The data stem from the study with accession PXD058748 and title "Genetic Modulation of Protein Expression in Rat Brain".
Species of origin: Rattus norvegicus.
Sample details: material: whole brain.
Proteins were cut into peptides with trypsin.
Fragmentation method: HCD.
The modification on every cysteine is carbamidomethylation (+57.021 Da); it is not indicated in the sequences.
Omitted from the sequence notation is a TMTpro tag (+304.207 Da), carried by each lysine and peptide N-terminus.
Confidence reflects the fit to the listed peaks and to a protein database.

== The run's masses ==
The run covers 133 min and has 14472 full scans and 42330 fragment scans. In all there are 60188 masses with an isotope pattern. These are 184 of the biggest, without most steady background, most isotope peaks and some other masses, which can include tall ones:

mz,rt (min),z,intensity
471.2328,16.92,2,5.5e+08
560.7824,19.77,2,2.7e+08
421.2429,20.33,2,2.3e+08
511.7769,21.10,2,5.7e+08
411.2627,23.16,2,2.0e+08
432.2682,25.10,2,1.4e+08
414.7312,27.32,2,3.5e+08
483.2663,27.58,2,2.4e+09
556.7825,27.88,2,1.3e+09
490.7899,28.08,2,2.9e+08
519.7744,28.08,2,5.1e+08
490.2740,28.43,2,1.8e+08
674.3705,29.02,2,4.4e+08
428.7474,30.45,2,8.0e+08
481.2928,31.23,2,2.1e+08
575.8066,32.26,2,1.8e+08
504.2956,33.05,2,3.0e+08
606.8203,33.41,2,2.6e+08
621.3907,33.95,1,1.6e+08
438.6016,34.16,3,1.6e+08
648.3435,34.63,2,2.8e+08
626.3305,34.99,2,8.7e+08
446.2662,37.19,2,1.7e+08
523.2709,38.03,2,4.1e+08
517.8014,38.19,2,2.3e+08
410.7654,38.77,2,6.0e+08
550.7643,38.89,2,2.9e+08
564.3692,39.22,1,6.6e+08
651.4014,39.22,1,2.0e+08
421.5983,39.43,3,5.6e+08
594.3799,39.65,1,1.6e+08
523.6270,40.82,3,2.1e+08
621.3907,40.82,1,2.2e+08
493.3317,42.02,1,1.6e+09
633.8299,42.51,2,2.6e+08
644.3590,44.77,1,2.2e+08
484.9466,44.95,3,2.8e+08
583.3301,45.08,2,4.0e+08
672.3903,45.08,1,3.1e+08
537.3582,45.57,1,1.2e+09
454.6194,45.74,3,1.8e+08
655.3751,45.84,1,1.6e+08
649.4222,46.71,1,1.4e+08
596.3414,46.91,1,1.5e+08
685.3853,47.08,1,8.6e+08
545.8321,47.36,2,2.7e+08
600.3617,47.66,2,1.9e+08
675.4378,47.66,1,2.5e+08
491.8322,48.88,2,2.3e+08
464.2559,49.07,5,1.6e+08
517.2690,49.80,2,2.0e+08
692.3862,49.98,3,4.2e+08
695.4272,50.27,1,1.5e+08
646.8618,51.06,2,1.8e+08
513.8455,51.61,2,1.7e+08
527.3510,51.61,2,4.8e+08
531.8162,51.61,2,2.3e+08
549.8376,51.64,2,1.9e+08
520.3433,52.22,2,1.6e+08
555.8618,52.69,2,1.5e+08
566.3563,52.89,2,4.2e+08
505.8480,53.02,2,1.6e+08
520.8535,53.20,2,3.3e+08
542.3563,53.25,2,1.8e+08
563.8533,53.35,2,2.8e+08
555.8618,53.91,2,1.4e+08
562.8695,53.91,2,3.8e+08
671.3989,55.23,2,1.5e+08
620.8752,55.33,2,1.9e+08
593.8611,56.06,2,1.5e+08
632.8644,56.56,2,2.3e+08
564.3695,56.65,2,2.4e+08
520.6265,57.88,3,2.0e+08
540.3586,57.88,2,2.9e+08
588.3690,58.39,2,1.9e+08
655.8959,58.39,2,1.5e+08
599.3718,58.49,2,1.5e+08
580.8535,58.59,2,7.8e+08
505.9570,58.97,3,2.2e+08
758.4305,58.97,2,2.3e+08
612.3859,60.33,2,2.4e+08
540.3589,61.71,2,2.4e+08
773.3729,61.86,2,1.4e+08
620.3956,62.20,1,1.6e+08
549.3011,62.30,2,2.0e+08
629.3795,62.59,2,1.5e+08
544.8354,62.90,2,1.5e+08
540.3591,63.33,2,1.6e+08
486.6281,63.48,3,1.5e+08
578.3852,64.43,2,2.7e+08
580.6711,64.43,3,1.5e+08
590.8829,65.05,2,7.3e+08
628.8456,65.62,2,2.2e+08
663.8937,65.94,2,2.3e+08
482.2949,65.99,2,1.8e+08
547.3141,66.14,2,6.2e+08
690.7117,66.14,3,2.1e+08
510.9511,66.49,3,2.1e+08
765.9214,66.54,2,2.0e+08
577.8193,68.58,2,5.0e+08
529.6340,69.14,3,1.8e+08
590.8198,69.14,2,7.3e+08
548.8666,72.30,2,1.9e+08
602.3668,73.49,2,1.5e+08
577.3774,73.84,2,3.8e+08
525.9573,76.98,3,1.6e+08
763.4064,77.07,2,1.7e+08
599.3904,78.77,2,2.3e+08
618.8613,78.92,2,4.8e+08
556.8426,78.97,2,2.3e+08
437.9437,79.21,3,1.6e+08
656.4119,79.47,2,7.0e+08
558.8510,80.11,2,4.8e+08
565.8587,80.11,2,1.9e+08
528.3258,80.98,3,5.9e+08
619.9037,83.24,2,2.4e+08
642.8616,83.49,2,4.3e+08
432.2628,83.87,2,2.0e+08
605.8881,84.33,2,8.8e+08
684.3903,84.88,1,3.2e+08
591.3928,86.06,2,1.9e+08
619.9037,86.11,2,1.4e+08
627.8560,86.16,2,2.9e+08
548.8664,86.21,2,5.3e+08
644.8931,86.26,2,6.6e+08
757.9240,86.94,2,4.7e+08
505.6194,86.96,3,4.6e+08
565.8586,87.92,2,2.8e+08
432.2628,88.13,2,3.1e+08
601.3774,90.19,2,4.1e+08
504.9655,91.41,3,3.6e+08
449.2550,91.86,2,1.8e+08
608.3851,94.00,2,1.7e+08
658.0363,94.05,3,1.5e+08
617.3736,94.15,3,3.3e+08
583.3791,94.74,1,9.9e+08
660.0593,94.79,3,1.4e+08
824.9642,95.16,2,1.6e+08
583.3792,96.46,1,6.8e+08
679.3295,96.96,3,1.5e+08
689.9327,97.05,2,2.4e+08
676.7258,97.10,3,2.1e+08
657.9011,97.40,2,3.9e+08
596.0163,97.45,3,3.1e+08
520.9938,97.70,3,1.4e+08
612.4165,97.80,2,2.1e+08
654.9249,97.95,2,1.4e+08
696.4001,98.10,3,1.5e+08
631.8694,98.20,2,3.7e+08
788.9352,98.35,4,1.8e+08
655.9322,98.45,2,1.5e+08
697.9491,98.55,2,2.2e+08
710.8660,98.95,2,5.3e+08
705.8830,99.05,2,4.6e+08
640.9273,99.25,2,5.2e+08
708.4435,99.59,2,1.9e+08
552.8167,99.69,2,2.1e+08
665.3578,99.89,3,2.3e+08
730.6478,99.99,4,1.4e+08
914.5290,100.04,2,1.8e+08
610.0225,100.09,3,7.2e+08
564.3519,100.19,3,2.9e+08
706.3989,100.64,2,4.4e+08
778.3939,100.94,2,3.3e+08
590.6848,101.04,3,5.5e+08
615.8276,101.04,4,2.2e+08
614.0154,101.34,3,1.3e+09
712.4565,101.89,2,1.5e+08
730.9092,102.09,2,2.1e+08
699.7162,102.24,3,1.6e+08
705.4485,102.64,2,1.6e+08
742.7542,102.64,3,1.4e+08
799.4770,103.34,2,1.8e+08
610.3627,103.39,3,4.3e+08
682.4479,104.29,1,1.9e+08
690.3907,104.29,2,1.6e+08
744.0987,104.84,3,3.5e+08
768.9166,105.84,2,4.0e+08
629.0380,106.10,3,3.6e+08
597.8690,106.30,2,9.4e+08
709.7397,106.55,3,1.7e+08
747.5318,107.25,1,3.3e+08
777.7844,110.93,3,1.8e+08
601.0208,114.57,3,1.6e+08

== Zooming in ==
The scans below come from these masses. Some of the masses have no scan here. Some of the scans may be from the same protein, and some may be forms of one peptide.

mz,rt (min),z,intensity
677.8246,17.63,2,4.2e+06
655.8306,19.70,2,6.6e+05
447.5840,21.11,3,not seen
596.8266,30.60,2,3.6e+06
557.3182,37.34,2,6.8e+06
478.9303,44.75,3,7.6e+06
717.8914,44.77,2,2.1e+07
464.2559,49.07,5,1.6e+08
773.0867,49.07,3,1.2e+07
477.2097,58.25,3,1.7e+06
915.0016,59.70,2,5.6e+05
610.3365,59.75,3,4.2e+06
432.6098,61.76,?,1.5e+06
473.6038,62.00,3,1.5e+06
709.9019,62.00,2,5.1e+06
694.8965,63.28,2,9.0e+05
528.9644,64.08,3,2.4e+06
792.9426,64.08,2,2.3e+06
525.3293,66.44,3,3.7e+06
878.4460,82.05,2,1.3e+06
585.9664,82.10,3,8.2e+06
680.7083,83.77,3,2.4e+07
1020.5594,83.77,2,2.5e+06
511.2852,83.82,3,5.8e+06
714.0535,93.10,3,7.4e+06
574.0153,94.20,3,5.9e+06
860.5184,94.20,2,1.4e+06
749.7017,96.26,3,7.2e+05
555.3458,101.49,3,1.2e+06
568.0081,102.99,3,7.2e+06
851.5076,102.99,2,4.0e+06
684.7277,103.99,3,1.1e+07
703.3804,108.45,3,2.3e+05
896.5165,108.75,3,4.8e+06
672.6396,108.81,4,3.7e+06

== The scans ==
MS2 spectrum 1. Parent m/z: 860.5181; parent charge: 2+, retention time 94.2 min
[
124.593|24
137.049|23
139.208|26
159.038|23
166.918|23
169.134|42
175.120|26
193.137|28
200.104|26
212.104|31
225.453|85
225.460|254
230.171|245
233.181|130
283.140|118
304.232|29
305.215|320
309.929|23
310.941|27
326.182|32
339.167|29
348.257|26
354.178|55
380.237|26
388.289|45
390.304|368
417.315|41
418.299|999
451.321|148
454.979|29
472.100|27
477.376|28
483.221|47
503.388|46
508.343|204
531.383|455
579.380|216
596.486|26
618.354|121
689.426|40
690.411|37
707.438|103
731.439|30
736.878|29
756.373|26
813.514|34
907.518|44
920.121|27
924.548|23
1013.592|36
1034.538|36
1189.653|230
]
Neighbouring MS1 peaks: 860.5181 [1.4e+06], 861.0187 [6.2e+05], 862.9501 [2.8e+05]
Ions assigned: y1+ (451.32); y2+ (508.34); y3+ (579.38); y4+ (707.44); y6+ (907.52); y10+ (1189.65); b1+ (418.30); b2+ (531.38); b6+ (813.51); b8+ (1013.59); y4-H2O+ (689.43); y4-NH3+ (690.41); a1+ (390.30); a2+ (503.39); internal-QA (200.10); internal-PGG (212.10); internal-PGGA (283.14); internal-PGGAA (354.18); internal-PGGAAE (483.22); intact tag (305.22)
Proposed sequence: ILPGGAAEQAGK
Estimated probability: 99%

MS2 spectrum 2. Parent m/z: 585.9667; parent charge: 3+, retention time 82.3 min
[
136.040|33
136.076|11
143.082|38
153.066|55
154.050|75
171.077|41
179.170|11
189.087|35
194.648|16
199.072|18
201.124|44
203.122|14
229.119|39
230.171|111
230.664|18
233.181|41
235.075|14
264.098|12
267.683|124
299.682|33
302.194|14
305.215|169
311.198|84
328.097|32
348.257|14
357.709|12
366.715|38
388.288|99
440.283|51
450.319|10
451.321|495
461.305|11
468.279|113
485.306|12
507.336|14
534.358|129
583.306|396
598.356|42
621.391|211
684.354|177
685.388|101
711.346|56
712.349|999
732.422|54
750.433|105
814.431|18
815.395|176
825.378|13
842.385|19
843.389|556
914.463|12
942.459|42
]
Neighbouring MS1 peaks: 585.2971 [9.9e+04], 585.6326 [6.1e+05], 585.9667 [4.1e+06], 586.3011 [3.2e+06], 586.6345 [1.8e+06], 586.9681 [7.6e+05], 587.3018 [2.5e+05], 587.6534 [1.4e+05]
Ions assigned: y1+ (451.32); y2+ (598.36); y2++ (299.68); y3+ (685.39); y4+ (814.43); b1+ (468.28); b2+ (583.31); b3+ (712.35); b4+ (843.39); b5+ (942.46); y2-CH4SO+ (534.36); y2-CH4SO++ (267.68); y3-CH4SO+ (621.39); y4-CH4SO+ (750.43); b4-H2O+ (825.38); a1+ (440.28); a3+ (684.35); a4+ (815.40); a5+ (914.46); internal-VE-CO (201.12); internal-VE (229.12); internal-SM[Oxidation] (235.08); imm Y (136.08); intact tag (305.22)
Proposed sequence: YDEMVESM[Oxidation]K
Estimated probability: 99%

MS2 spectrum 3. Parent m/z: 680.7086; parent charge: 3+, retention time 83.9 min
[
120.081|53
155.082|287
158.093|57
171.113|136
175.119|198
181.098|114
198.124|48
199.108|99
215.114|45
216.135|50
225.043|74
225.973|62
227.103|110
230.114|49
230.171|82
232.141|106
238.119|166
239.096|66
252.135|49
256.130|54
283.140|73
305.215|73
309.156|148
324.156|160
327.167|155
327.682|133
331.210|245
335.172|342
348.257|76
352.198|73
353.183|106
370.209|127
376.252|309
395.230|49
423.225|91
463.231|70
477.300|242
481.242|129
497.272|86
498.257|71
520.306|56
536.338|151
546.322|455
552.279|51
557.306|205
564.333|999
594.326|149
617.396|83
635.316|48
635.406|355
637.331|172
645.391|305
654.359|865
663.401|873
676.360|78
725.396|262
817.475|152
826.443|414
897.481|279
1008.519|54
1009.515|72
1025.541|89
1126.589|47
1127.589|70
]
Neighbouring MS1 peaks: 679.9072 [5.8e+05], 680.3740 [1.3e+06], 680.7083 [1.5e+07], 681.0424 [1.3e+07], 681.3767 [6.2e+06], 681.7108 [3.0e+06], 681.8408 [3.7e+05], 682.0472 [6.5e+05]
Ions assigned: y1+ (175.12); y2+ (232.14); y3+ (331.21); y5+ (557.31); y6+ (654.36); y6++ (327.68); y7+ (725.40); y8+ (826.44); y9+ (897.48); y10+ (1025.54); y11+ (1126.59); b1+ (376.25); b2+ (477.30); b3+ (564.33); b4+ (663.40); b6+ (817.48); y1-NH3+ (158.09); y2-NH3+ (215.11); y6-NH3+ (637.33); y10-NH3+ (1008.52); b3-H2O+ (546.32); b4-H2O+ (645.39); a1+ (348.26); a3+ (536.34); a4+ (635.41); internal-PG (155.08); internal-PT-CO (171.11); internal-PT-H2O (181.10); internal-PT (199.11); internal-PE (227.10); internal-TQ (230.11); internal-GPT-H2O (238.12); internal-PGP (252.14); internal-GPT (256.13); internal-PTQ-H2O (309.16); internal-PPE (324.16); internal-PTQ (327.17); internal-PGPT (353.18); internal-PPEV (423.23); internal-PGPTQ (481.24); internal-PGPTQA (552.28); intact tag (305.22)
Proposed sequence: ATSVPGPTQATAPPEVGR
Estimated probability: 99%

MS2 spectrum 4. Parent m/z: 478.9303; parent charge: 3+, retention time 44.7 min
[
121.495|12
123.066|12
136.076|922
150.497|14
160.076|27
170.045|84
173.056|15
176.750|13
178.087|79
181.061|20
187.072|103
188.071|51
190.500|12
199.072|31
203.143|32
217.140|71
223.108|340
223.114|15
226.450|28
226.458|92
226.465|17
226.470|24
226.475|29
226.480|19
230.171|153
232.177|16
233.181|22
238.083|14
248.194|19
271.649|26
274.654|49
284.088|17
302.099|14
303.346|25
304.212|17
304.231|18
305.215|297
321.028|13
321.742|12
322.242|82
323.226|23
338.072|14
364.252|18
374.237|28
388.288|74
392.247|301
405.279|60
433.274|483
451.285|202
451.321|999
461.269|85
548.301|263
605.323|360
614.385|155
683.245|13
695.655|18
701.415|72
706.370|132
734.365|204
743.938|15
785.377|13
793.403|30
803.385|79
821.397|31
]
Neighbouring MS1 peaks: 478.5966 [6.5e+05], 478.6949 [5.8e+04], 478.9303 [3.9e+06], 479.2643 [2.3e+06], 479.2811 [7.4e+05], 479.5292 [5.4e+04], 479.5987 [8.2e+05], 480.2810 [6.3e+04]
Ions assigned: y1+ (451.32); y2+ (614.39); y3+ (701.42); b1+ (433.27); b2+ (548.30); b3+ (605.32); b4+ (734.37); b5+ (821.40); b5-H2O+ (803.39); a1+ (405.28); a4+ (706.37); a5+ (793.40); internal-DG (173.06); internal-GE (187.07); internal-DGE-H2O (284.09); internal-DGE (302.10); imm Y (136.08); intact tag (305.22)
Proposed sequence: QDGESYK
Estimated probability: 99%

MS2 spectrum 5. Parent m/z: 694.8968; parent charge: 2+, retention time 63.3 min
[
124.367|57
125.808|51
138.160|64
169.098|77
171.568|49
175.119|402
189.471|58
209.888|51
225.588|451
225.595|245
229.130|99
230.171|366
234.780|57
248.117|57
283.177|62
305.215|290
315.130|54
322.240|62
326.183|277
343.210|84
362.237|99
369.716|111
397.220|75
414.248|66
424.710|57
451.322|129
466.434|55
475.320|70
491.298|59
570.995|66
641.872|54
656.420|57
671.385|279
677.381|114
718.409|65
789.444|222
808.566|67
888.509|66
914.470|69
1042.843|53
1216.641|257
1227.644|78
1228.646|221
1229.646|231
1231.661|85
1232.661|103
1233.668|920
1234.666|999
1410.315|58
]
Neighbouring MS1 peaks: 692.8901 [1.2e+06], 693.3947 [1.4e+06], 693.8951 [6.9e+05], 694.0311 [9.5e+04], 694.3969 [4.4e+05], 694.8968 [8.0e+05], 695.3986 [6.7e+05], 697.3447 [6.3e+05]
Ions assigned: y1+ (175.12); y3+ (343.21); y4+ (414.25); y7+ (671.39); y9+ (914.47); b1+ (362.24); b2+ (475.32); b4+ (718.41); b5+ (789.44); b6+ (888.51); y2-NH3+ (229.13); y3-NH3+ (326.18); y4-NH3+ (397.22); internal-NEA (315.13); intact tag (305.22)
Proposed sequence: GINEAVSAPAR
Estimated probability: 99%

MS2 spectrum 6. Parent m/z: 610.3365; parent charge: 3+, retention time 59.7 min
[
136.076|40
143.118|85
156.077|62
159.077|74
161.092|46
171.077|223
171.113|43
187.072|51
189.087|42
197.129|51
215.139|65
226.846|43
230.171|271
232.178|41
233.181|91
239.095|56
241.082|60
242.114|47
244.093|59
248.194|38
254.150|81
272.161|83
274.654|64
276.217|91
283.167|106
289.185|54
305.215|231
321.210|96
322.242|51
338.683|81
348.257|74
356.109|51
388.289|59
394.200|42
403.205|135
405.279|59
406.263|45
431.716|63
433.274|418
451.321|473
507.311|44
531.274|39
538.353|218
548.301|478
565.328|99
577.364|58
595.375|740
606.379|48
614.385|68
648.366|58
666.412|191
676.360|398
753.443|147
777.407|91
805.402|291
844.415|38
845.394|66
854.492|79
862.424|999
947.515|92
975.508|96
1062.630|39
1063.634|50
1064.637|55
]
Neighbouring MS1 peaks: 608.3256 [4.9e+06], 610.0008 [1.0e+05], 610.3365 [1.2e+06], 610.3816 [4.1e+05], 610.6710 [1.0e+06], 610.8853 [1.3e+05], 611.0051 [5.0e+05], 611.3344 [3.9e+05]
Ions assigned: y1+ (451.32); y2+ (538.35); y3+ (595.38); y4+ (666.41); y5+ (753.44); y6+ (854.49); b1+ (433.27); b2+ (548.30); b3+ (676.36); b4+ (805.40); b5+ (862.42); b6+ (975.51); y3-H2O+ (577.36); y3-H2O++ (289.19); b2-NH3+ (531.27); b5-H2O+ (844.42); b5-NH3+ (845.39); a1+ (405.28); a3+ (648.37); a4+ (777.41); a6+ (947.52); internal-GL-CO (143.12); internal-SA (159.08); internal-TS-CO (161.09); internal-TS-H2O (171.08); internal-GL (171.11); internal-EG (187.07); internal-TS (189.09); internal-LT-H2O (197.13); internal-LT (215.14); internal-DQ (244.09); internal-GLT-H2O (254.15); internal-GLT (272.16); intact tag (305.22)
Proposed sequence: QDQEGLTSAGSK
Estimated probability: 99%

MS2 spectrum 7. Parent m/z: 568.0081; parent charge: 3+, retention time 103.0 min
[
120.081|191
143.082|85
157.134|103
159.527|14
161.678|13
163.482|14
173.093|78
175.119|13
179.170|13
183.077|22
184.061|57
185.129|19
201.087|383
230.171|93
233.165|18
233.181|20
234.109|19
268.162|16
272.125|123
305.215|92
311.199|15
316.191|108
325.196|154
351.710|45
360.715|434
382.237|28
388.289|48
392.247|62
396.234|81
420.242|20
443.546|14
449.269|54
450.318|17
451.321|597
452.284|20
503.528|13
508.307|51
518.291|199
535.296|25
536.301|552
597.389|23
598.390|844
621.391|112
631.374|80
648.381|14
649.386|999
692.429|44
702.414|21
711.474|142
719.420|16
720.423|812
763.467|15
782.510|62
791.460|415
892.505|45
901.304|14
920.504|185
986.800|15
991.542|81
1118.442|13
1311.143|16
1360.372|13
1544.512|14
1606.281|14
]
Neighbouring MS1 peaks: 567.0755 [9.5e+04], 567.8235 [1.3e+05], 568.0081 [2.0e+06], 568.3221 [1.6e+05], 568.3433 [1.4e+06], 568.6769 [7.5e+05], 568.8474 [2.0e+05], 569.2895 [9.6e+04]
Ions assigned: y1+ (451.32); y2+ (598.39); y3+ (711.47); y4+ (782.51); b1+ (392.25); b2+ (449.27); b3+ (536.30); b4+ (649.39); b5+ (720.42); b6+ (791.46); b7+ (920.50); b8+ (991.54); b3-H2O+ (518.29); b4-H2O+ (631.37); b5-H2O+ (702.41); a3+ (508.31); a4+ (621.39); a5+ (692.43); a6+ (763.47); a7+ (892.51); internal-AA (143.08); internal-LA-CO (157.13); internal-AE-CO (173.09); internal-AE-H2O (183.08); internal-LA (185.13); internal-AE (201.09); internal-AAE (272.13); imm F (120.08); intact tag (305.22)
Proposed sequence: SGSLAAEAIFK
Estimated probability: 99%

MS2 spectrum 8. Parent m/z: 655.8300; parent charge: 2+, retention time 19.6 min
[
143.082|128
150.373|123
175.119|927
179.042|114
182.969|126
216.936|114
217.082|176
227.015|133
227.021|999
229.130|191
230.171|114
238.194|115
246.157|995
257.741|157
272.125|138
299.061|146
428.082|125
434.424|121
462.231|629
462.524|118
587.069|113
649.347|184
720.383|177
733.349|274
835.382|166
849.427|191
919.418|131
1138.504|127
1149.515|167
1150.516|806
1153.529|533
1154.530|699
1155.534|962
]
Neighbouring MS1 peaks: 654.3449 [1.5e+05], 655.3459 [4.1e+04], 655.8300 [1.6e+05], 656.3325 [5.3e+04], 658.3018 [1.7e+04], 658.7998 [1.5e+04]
Ions assigned: y1+ (175.12); y2+ (246.16); y4+ (462.23); y7+ (733.35); y9+ (919.42); b4+ (649.35); b5+ (720.38); b6+ (849.43); y2-NH3+ (229.13); internal-EAA (272.13)
Proposed sequence: SGEAAESEAR
Estimated probability: 99%

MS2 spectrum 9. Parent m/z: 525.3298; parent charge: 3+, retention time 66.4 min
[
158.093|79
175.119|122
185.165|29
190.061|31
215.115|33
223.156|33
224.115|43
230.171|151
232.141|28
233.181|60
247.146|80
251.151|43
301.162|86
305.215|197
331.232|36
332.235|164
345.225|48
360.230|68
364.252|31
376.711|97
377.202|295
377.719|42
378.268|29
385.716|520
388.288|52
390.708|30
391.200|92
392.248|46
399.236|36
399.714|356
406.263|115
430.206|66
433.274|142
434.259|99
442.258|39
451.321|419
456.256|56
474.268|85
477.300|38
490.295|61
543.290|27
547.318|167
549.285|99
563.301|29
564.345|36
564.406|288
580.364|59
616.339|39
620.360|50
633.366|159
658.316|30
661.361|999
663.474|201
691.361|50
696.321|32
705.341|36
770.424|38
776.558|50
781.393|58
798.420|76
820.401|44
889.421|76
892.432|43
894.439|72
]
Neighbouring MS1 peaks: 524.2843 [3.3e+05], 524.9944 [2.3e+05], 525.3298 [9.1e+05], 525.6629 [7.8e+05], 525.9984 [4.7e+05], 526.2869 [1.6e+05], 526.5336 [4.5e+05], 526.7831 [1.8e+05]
Ions assigned: y1+ (451.32); y2+ (564.41); y3+ (663.47); y4+ (776.56); b1+ (433.27); b2+ (490.30); b3+ (547.32); b4+ (661.36); b5+ (798.42); b5++ (399.71); b6++ (456.26); b5-NH3+ (781.39); b5-H2O++ (390.71); b5-NH3++ (391.20); a4+ (633.37); a5+ (770.42); internal-HL-CO (223.16); internal-HL (251.15); intact tag (305.22)
Proposed sequence: QGGNHLVLK
Estimated probability: 99%

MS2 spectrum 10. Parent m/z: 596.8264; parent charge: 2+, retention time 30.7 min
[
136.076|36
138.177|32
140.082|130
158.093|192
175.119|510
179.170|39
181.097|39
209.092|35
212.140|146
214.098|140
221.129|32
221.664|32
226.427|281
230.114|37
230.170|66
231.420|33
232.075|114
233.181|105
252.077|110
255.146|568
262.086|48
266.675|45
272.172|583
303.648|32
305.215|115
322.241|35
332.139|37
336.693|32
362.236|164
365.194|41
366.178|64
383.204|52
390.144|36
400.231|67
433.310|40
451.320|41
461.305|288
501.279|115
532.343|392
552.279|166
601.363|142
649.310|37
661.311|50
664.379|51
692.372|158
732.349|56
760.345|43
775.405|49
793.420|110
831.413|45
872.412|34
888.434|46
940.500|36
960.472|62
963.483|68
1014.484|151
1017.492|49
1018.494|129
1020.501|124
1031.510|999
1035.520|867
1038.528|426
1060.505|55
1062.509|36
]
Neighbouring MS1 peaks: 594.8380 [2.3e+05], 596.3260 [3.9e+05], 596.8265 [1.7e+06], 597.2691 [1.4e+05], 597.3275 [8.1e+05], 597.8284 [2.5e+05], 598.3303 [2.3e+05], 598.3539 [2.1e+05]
Ions assigned: y1+ (175.12); y2+ (272.17); y3+ (400.23); y4+ (501.28); y5+ (661.31); y6+ (732.35); y7+ (831.41); b1+ (362.24); b2+ (461.31); b3+ (532.34); b4+ (692.37); b5+ (793.42); y1-NH3+ (158.09); y2-NH3+ (255.15); y3-NH3+ (383.20); b5-H2O+ (775.41); a2+ (433.31); a4+ (664.38); internal-CTQ (390.14); intact tag (305.22)
Proposed sequence: GVACTQPR
Estimated probability: 99%

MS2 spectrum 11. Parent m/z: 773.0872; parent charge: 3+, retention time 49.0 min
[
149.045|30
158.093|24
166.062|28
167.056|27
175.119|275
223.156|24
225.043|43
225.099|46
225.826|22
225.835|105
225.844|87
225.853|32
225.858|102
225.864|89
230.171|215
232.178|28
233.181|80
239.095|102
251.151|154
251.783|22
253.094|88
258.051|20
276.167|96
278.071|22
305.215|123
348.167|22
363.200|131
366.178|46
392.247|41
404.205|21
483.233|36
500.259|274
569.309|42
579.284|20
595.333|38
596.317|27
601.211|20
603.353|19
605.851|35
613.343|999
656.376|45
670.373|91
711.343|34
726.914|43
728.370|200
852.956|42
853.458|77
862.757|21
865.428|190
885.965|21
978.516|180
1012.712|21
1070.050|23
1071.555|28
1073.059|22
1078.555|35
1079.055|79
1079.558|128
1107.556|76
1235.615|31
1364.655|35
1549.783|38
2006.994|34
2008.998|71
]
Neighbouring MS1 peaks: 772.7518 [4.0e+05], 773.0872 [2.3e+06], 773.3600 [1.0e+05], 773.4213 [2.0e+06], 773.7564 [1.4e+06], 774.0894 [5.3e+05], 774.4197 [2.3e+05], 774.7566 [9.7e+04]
Ions assigned: y1+ (175.12); y2+ (276.17); y3+ (363.20); y4+ (500.26); y5+ (613.34); y6+ (728.37); y7+ (865.43); y8+ (978.52); y9+ (1107.56); y10+ (1235.62); y11+ (1364.66); b1+ (392.25); b5++ (605.85); b6++ (670.37); b7++ (726.91); b9++ (852.96); y1-NH3+ (158.09); y4-NH3+ (483.23); y5-H2O+ (595.33); y5-NH3+ (596.32); y6-NH3+ (711.34); internal-LH-CO (223.16); internal-HS (225.10); internal-LH (251.15); internal-HD (253.09); internal-LHD (366.18); intact tag (305.22); b9++ isotope (853.46)
Proposed sequence: SKEEQELHDIHSTR
Estimated probability: 99%

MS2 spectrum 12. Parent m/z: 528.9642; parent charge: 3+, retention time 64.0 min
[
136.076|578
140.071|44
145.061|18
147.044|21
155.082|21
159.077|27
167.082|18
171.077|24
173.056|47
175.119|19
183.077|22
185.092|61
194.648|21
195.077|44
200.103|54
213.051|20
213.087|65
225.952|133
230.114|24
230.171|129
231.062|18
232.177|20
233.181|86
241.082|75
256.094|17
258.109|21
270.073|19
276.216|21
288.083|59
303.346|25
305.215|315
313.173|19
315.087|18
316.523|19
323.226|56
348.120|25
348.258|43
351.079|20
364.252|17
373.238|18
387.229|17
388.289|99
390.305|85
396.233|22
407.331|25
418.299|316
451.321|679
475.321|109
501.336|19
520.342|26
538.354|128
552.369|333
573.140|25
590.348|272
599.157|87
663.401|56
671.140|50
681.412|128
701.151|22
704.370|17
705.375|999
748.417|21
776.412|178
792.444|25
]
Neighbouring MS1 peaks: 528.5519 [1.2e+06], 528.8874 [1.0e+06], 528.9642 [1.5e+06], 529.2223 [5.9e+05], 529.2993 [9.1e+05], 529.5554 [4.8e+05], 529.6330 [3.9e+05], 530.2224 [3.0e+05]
Ions assigned: y1+ (451.32); y2+ (552.37); y3+ (681.41); b1+ (418.30); b2+ (475.32); b3+ (590.35); b4+ (705.38); b5+ (776.41); y3-H2O+ (663.40); y4-NH3+ (792.44); y4-H2O++ (396.23); a1+ (390.31); a5+ (748.42); internal-GD-CO (145.06); internal-GD (173.06); internal-AQ (200.10); internal-QE-CO (230.11); internal-DD (231.06); internal-QE (258.11); internal-GDD (288.08); intact tag (305.22)
Proposed sequence: LGDDAQETK
Estimated probability: 99%

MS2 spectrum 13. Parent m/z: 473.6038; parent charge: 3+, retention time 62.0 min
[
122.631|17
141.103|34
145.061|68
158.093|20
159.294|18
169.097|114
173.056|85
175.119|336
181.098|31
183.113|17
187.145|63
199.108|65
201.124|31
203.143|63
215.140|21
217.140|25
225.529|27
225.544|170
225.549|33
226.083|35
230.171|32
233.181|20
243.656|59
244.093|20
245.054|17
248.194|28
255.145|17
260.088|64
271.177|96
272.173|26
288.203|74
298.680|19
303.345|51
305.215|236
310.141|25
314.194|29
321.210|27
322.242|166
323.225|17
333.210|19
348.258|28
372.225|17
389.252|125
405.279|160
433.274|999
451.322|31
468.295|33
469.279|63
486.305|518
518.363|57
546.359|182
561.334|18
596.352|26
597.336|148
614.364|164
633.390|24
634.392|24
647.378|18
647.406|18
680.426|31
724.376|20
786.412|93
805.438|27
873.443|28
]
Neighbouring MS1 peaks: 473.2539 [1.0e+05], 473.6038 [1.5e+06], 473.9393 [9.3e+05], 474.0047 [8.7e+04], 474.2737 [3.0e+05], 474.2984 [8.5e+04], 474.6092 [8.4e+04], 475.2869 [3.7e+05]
Ions assigned: y1+ (175.12); y2+ (288.20); y3+ (389.25); y4+ (486.31); y4++ (243.66); y5+ (614.36); y7+ (786.41); y8+ (873.44); b1+ (433.27); b2+ (546.36); b3+ (633.39); b5+ (805.44); y1-NH3+ (158.09); y2-NH3+ (271.18); y3-NH3+ (372.23); y4-H2O+ (468.30); y4-NH3+ (469.28); y5-H2O+ (596.35); y5-NH3+ (597.34); y5-H2O++ (298.68); a1+ (405.28); a2+ (518.36); internal-SG (145.06); internal-GD (173.06); internal-PT-H2O (181.10); internal-LS-H2O (183.11); internal-TI-CO (187.15); internal-PT (199.11); internal-LS (201.12); internal-TI (215.14); internal-DQ (244.09); internal-SGD (260.09); intact tag (305.22)
Proposed sequence: QLSGDQPTIR
Estimated probability: 99%

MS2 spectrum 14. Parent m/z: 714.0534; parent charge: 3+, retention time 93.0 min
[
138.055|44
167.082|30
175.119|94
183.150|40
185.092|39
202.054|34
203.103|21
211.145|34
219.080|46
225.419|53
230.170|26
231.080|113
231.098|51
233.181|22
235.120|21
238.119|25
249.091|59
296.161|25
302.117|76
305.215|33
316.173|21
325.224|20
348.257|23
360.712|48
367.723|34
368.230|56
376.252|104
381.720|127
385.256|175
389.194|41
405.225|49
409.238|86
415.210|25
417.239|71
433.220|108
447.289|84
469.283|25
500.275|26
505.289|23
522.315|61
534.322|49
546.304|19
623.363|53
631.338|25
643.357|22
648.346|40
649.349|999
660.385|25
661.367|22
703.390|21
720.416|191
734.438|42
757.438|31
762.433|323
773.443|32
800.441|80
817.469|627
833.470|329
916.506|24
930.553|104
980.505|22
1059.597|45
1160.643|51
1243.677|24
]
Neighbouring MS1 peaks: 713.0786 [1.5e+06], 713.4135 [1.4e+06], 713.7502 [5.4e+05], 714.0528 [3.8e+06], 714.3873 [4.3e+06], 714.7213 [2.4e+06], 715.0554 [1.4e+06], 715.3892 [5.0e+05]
Ions assigned: y1+ (175.12); y3+ (385.26); y4+ (522.32); y5+ (623.36); y6+ (720.42); y6++ (360.71); y7+ (817.47); y7++ (409.24); y8+ (930.55); y9+ (1059.60); y10+ (1160.64); b1+ (376.25); b2+ (447.29); b3+ (534.32); b4+ (649.35); b5+ (762.43); b6+ (833.47); b7+ (980.51); y3-NH3+ (368.23); y4-NH3+ (505.29); y6-NH3+ (703.39); y7-NH3+ (800.44); y11-CH4SO+ (1243.68); b4-H2O+ (631.34); b7-CH4SO+ (916.51); a1+ (348.26); a5+ (734.44); internal-LP-CO (183.15); internal-TE-CO (203.10); internal-LP (211.15); internal-AM[Oxidation] (219.08); internal-M[Oxidation]T-H2O (231.08); internal-TE (231.10); internal-HP (235.12); internal-M[Oxidation]T (249.09); internal-PPT (296.16); internal-PPTH (433.22); internal-PTHPI (546.30); internal-PPTHPI (643.36); intact tag (305.22)
Proposed sequence: AASDIAM[Oxidation]TELPPTHPIR
Estimated probability: 99%

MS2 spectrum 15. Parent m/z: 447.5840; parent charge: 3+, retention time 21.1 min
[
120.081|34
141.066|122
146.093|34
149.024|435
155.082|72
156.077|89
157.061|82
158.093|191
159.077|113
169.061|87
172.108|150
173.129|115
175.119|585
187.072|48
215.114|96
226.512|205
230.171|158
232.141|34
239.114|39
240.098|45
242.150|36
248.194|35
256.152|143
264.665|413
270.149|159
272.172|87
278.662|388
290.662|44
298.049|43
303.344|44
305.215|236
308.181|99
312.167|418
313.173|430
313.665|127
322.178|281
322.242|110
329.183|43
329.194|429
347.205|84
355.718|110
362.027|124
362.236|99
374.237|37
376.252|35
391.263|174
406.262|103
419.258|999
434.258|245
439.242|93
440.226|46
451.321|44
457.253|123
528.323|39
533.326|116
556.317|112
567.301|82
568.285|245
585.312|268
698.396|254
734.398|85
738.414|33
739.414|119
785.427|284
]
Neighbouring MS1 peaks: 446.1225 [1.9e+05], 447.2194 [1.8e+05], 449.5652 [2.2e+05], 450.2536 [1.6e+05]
Ions assigned: y1+ (175.12); y2+ (232.14); y3+ (329.19); y4+ (457.25); y5+ (585.31); y6+ (698.40); y7+ (785.43); b1+ (419.26); b2+ (556.32); b2++ (278.66); b3++ (322.18); y1-NH3+ (158.09); y2-NH3+ (215.11); y3-NH3+ (312.17); y4-H2O+ (439.24); y4-NH3+ (440.23); y5-NH3+ (568.29); b2-NH3++ (270.15); b3-H2O++ (313.17); b3-NH3++ (313.67); b4-NH3+ (739.41); a1+ (391.26); a2+ (528.32); internal-PG (155.08); internal-LQ (242.15); internal-SLQ (329.18); intact tag (305.22)
Proposed sequence: NHSLQQPGR
Estimated probability: 99%

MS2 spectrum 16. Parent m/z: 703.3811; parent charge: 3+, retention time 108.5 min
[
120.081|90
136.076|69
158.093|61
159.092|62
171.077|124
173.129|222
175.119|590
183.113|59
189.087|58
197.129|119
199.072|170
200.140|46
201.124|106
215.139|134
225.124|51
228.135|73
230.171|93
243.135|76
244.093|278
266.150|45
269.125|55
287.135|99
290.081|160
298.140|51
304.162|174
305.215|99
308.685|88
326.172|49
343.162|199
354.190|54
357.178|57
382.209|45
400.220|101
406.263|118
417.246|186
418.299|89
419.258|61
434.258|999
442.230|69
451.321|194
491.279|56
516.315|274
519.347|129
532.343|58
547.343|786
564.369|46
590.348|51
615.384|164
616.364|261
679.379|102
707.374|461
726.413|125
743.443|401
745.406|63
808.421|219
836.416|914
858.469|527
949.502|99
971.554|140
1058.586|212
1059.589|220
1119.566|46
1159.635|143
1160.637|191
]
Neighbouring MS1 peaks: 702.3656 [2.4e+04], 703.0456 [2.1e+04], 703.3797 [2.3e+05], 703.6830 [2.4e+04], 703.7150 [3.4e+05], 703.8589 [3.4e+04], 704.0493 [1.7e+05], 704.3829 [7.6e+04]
Ions assigned: y1+ (175.12); y2+ (304.16); y3+ (417.25); y4+ (516.32); y5+ (615.38); y6+ (743.44); y7+ (858.47); y8+ (971.55); y9+ (1058.59); y10+ (1159.64); b1+ (434.26); b2+ (547.34); b3+ (707.37); b4+ (836.42); b5+ (949.50); y1-NH3+ (158.09); y2-NH3+ (287.14); y3-NH3+ (400.22); y6-NH3+ (726.41); b7-H2O+ (1119.57); a1+ (406.26); a2+ (519.35); a3+ (679.38); a4+ (808.42); internal-TS-H2O (171.08); internal-SI-CO (173.13); internal-SI-H2O (183.11); internal-TS (189.09); internal-LT-H2O (197.13); internal-QV-CO (200.14); internal-SI (201.12); internal-LT (215.14); internal-EL-H2O (225.12); internal-QV (228.14); internal-EL (243.14); internal-DQ (244.09); internal-CE (290.08); internal-DQV (343.16); internal-IDQ (357.18); internal-DQVV (442.23); intact tag (305.22); y9+ isotope (1059.59); y10+ isotope (1160.64)
Proposed sequence: EICELTSIDQVVLER
Estimated probability: 99%

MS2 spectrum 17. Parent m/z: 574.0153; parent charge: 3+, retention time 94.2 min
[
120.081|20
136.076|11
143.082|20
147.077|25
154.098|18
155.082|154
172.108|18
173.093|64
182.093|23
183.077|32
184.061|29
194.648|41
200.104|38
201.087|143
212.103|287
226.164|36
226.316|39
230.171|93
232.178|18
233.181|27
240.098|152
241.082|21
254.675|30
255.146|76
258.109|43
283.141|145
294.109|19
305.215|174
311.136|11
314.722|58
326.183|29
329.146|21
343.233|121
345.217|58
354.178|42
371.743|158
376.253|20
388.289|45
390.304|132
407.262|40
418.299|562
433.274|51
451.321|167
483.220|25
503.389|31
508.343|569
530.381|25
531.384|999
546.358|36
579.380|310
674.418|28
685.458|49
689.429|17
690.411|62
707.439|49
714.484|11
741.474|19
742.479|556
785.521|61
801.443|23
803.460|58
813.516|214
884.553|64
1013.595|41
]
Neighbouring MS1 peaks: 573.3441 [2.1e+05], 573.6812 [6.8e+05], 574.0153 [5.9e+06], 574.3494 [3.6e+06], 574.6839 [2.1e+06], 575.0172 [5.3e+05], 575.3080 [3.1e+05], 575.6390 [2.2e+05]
Same neutral mass as scan 1, at another charge and at about the same time. The peaks in common include scan 1's b1+, b2+, b6+, b8+, y1+, y2+, y3+ and y4+.
Ions assigned: y1+ (451.32); y1++ (226.16); y2+ (508.34); y2++ (254.68); y3+ (579.38); y4+ (707.44); b1+ (418.30); b2+ (531.38); b4+ (685.46); b5+ (742.48); b6+ (813.52); b7+ (884.55); b8+ (1013.60); y4-H2O+ (689.43); y4-NH3+ (690.41); a1+ (390.30); a2+ (503.39); a5+ (714.48); a6+ (785.52); internal-AA (143.08); internal-PG (155.08); internal-QA-CO (172.11); internal-AE-CO (173.09); internal-AE-H2O (183.08); internal-QA (200.10); internal-AE (201.09); internal-PGG (212.10); internal-EQ-H2O (240.10); internal-EQ (258.11); internal-PGGA (283.14); internal-AEQ-H2O (311.14); internal-AEQ (329.15); internal-PGGAA (354.18); internal-PGGAAE (483.22); intact tag (305.22)
Proposed sequence: ILPGGAAEQAGK
Estimated probability: 99%

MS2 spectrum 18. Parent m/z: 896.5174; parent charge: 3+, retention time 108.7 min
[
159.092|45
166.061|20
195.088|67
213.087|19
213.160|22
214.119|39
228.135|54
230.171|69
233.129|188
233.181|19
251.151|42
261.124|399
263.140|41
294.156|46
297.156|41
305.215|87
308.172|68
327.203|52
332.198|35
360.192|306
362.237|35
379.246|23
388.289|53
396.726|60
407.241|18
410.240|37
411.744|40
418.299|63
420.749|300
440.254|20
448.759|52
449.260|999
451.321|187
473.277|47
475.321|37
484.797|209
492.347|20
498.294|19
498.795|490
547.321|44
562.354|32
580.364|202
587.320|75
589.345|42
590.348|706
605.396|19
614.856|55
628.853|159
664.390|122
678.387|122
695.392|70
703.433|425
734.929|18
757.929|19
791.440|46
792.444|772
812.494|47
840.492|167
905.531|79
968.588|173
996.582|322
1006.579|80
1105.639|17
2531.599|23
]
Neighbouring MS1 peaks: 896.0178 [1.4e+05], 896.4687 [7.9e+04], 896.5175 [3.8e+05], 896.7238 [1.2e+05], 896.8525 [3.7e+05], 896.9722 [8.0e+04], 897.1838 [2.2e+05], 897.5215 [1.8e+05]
Ions assigned: y1+ (451.32); y2+ (580.36); y3+ (695.39); y4+ (792.44); y4++ (396.73); y5+ (905.53); y6+ (1006.58); y7+ (1105.64); b1+ (362.24); b2+ (475.32); b3+ (590.35); b4+ (703.43); b5+ (840.49); b5++ (420.75); b6++ (449.26); b7+ (996.58); b7++ (498.80); b8++ (547.32); b9++ (628.85); b10++ (678.39); b11++ (734.93); b5-H2O++ (411.74); b6-H2O++ (440.25); a3+ (562.35); a5+ (812.49); a7+ (968.59); internal-HG (195.09); internal-PD (213.09); internal-VI (213.16); internal-NV (214.12); internal-IN (228.14); internal-PY-CO (233.13); internal-IH (251.15); internal-PY (261.12); internal-YV (263.14); internal-HGV (294.16); internal-IHG (308.17); internal-VIN (327.20); internal-VPY (360.19); internal-IHGV (407.24); internal-PYVI (473.28); internal-PYVIN (587.32); intact tag (305.22)
Proposed sequence: GIDIHGVPYVINVTLPDEK
Estimated probability: 99%

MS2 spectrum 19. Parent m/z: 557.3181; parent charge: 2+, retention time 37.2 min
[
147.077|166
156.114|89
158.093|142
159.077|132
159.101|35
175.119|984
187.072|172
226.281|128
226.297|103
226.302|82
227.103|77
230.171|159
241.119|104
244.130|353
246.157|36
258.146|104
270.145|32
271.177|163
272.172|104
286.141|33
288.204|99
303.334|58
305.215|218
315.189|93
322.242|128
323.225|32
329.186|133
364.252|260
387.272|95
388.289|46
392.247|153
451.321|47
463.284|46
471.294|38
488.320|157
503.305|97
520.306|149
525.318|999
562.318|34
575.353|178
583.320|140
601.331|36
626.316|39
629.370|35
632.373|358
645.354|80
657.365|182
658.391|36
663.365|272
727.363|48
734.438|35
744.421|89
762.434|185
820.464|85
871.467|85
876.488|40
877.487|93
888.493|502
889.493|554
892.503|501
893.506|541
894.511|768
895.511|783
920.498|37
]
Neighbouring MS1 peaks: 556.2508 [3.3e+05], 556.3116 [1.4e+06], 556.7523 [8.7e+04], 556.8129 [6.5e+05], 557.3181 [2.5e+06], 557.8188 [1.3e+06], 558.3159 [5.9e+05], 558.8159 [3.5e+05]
Ions assigned: y1+ (175.12); y2+ (288.20); y3+ (387.27); y4+ (488.32); y5+ (575.35); b1+ (392.25); b3+ (626.32); b4+ (727.36); y1-NH3+ (158.09); y2-NH3+ (271.18); y4-NH3+ (471.29); y6-CH4SO+ (658.39); b3-CH4SO+ (562.32); b4-CH4SO+ (663.37); b5-CH4SO+ (762.43); a1+ (364.25); prec-CH4SO++ (525.32); intact tag (305.22)
Proposed sequence: SM[Oxidation]STVIR
Estimated probability: 99%

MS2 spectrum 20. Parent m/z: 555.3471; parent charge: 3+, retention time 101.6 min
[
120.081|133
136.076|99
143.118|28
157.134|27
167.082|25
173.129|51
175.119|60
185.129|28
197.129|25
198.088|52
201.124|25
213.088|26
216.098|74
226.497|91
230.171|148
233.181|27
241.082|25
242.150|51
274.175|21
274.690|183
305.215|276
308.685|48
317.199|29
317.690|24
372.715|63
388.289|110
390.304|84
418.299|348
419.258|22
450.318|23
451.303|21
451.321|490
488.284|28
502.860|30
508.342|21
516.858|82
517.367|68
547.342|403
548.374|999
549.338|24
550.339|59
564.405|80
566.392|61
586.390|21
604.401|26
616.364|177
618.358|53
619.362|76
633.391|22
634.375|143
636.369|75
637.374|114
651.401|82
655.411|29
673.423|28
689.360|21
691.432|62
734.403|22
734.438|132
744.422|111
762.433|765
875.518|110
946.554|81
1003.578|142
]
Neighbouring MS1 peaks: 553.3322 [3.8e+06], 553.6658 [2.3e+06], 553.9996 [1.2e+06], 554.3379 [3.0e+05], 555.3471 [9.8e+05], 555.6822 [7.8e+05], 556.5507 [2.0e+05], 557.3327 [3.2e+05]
Ions assigned: y1+ (451.32); y2+ (548.37); y2++ (274.69); b1+ (418.30); b2+ (547.34); b3+ (634.38); b4+ (762.43); b5+ (875.52); b6+ (946.55); b7+ (1003.58); y8-H2O++ (550.34); b3-H2O+ (616.36); b4-H2O+ (744.42); a1+ (390.30); a4+ (734.44); internal-LA-CO (157.13); internal-LA (185.13); internal-SQ-H2O (198.09); internal-SQ (216.10); internal-QL (242.15); intact tag (305.22)
Proposed sequence: LESQLAGIPK
Estimated probability: 99%

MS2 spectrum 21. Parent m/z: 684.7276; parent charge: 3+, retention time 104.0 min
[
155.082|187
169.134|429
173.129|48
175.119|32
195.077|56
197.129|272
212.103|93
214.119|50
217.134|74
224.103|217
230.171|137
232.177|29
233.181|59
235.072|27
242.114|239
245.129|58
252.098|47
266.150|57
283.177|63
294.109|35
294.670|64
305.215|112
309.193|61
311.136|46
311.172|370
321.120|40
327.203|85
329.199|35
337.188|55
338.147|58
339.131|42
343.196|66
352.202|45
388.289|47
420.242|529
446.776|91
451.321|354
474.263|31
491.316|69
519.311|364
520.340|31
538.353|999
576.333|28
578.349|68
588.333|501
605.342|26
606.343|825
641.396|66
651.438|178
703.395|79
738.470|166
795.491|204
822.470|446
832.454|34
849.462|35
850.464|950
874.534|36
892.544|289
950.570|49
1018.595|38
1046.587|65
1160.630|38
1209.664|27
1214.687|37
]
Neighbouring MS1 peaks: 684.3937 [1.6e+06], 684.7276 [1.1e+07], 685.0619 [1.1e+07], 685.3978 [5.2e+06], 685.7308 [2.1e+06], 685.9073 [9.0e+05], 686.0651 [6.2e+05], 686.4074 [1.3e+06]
Ions assigned: y1+ (451.32); y2+ (538.35); y3+ (651.44); y4+ (738.47); y5+ (795.49); y6+ (892.54); y6++ (446.78); b1+ (420.24); b2+ (519.31); b3+ (606.34); b4+ (703.40); b5+ (850.46); b7+ (1046.59); b8+ (1160.63); y2-H2O+ (520.34); y6-H2O+ (874.53); b3-H2O+ (588.33); b5-H2O+ (832.45); a2+ (491.32); a3+ (578.35); a5+ (822.47); a7+ (1018.60); internal-PG (155.08); internal-PV-CO (169.13); internal-PV (197.13); internal-NP (212.10); internal-VN (214.12); internal-PF-CO (217.13); internal-PGS-H2O (224.10); internal-PGS (242.11); internal-PF (245.13); internal-PVN (311.17); intact tag (305.22)
Proposed sequence: DVSPFPVNPGSISK
Estimated probability: 99%

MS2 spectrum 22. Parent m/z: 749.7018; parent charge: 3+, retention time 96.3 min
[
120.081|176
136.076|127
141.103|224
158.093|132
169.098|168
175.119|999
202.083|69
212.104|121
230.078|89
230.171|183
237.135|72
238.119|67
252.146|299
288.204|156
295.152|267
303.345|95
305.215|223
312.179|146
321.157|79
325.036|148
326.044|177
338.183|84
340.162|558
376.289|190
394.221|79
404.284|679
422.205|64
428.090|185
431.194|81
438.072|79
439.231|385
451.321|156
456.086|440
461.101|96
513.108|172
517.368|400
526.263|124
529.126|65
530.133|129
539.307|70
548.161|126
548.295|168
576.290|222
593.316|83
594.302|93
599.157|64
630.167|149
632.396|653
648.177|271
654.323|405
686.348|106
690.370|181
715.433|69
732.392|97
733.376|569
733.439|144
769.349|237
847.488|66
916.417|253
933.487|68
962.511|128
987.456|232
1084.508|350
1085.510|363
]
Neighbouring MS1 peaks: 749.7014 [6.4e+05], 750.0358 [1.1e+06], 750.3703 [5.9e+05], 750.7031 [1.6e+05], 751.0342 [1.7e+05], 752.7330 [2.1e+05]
Ions assigned: y1+ (175.12); y2+ (338.18); y3+ (439.23); y4+ (526.26); y5+ (654.32); y6+ (769.35); y7+ (916.42); y8+ (987.46); y9+ (1084.51); b1+ (404.28); b2+ (517.37); b3+ (632.40); b4+ (733.44); b5+ (847.49); b6+ (962.51); y1-NH3+ (158.09); y2-NH3+ (321.16); y3-NH3+ (422.21); b4-H2O+ (715.43); a1+ (376.29); internal-PA-CO (141.10); internal-PA (169.10); internal-NS (202.08); internal-ND (230.08); internal-PAFD (431.19); imm F (120.08); imm Y (136.08); intact tag (305.22); y9+ isotope (1085.51)
Proposed sequence: VLDTNDNSPAFDQSTYR
Estimated probability: 99%

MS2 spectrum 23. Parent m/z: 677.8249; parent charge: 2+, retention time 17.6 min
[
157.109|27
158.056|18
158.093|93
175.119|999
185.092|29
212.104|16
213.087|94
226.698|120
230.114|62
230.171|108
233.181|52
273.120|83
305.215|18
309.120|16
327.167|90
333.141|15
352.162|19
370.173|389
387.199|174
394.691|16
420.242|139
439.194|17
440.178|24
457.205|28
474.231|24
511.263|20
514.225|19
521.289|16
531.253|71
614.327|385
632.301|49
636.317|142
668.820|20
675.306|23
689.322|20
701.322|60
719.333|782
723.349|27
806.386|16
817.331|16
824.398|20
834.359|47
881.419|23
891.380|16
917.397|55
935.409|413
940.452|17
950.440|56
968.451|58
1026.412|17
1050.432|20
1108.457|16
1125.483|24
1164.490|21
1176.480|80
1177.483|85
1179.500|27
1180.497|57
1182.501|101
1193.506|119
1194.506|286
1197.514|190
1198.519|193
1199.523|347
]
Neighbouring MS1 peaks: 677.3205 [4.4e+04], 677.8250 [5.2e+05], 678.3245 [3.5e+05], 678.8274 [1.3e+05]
Ions assigned: y1+ (175.12); y3+ (387.20); y4+ (474.23); y5+ (531.25); y6+ (632.30); y7+ (719.33); y8+ (834.36); y9+ (935.41); b1+ (420.24); b2+ (521.29); b3+ (636.32); b4+ (723.35); b5+ (824.40); b6+ (881.42); b7+ (968.45); y1-H2O+ (157.11); y1-NH3+ (158.09); y2-NH3+ (273.12); y3-NH3+ (370.17); y4-NH3+ (457.21); y5-NH3+ (514.23); y7-H2O+ (701.32); y8-NH3+ (817.33); y9-H2O+ (917.40); b5-H2O+ (806.39); b7-H2O+ (950.44); a7+ (940.45); prec-H2O++ (668.82); internal-SP (185.09); internal-PD (213.09); internal-STGS (333.14); intact tag (305.22)
Proposed sequence: DTDSTGSPDR
Estimated probability: 99%

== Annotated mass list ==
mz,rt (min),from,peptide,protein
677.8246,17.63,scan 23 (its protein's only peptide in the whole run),DTDSTGSPDR,Sgip1 (rests on one peptide)
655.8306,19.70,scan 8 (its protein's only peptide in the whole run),SGEAAESEAR,Cbx4 (rests on one peptide)
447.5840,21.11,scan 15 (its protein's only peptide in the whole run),NHSLQQPGR,"Microtubule-associated protein, RP/EB family, member 2 (A0ABK0L5I8) (rests on one peptide)"
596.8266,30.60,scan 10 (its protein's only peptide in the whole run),GVACTQPR,Dhx15 (rests on one peptide)
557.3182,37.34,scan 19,SM[Oxidation]STVIR,Atp2b3 (or a close relative)
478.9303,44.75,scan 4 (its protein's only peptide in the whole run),QDGESYK,Jam3 (rests on one peptide)
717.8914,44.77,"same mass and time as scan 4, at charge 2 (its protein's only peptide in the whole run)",QDGESYK,Jam3 (rests on one peptide)
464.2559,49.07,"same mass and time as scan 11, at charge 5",SKEEQELHDIHSTR,Gpm6a
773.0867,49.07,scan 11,SKEEQELHDIHSTR,Gpm6a
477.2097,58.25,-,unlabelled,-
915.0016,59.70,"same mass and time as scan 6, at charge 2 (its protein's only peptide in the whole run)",QDQEGLTSAGSK,Fam171a1 (rests on one peptide)
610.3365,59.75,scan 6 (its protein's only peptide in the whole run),QDQEGLTSAGSK,Fam171a1 (rests on one peptide)
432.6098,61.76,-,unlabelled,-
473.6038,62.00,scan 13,QLSGDQPTIR,Tesc
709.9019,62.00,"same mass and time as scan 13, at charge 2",QLSGDQPTIR,Tesc
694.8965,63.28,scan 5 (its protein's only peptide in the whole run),GINEAVSAPAR,Ccdc50 (rests on one peptide)
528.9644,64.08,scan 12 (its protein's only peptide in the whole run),LGDDAQETK,Sestd1 (rests on one peptide)
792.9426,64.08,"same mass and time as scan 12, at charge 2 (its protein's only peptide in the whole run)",LGDDAQETK,Sestd1 (rests on one peptide)
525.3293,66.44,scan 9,QGGNHLVLK,Shank2 (or a close relative)
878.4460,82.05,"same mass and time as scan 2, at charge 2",YDEMVESM[Oxidation]K,Ywhae
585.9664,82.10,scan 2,YDEMVESM[Oxidation]K,Ywhae
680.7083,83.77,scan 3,ATSVPGPTQATAPPEVGR,Bsn
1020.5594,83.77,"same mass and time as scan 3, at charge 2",ATSVPGPTQATAPPEVGR,Bsn
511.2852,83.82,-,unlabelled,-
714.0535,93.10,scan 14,AASDIAM[Oxidation]TELPPTHPIR,Ywhae
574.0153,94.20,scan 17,ILPGGAAEQAGK,Bsn
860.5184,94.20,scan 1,ILPGGAAEQAGK,Bsn
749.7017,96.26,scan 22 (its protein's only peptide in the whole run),VLDTNDNSPAFDQSTYR,Pcdhac2 (rests on one peptide)
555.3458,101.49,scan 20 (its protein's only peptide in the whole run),LESQLAGIPK,Abcd2 (rests on one peptide)
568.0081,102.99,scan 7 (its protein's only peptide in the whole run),SGSLAAEAIFK,Etfdh (rests on one peptide)
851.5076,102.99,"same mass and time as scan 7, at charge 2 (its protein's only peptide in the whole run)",SGSLAAEAIFK,Etfdh (rests on one peptide)
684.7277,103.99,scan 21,DVSPFPVNPGSISK,Dock9
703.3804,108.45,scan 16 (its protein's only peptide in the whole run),EICELTSIDQVVLER,Myo1b (rests on one peptide)
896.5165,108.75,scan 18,GIDIHGVPYVINVTLPDEK,Ddx1
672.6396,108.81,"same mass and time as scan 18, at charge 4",GIDIHGVPYVINVTLPDEK,Ddx1

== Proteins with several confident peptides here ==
- Scans 1, 3 and 17: 2 peptides of Protein bassoon (Bsn, O88778). These scans cover residues 281-298 and 3911-3922 of its 3938 residues.
- Scans 2 and 14: 2 peptides of 14-3-3 protein epsilon (Ywhae, P62260). These scans cover residues 20-28 and 154-170 of its 255 residues.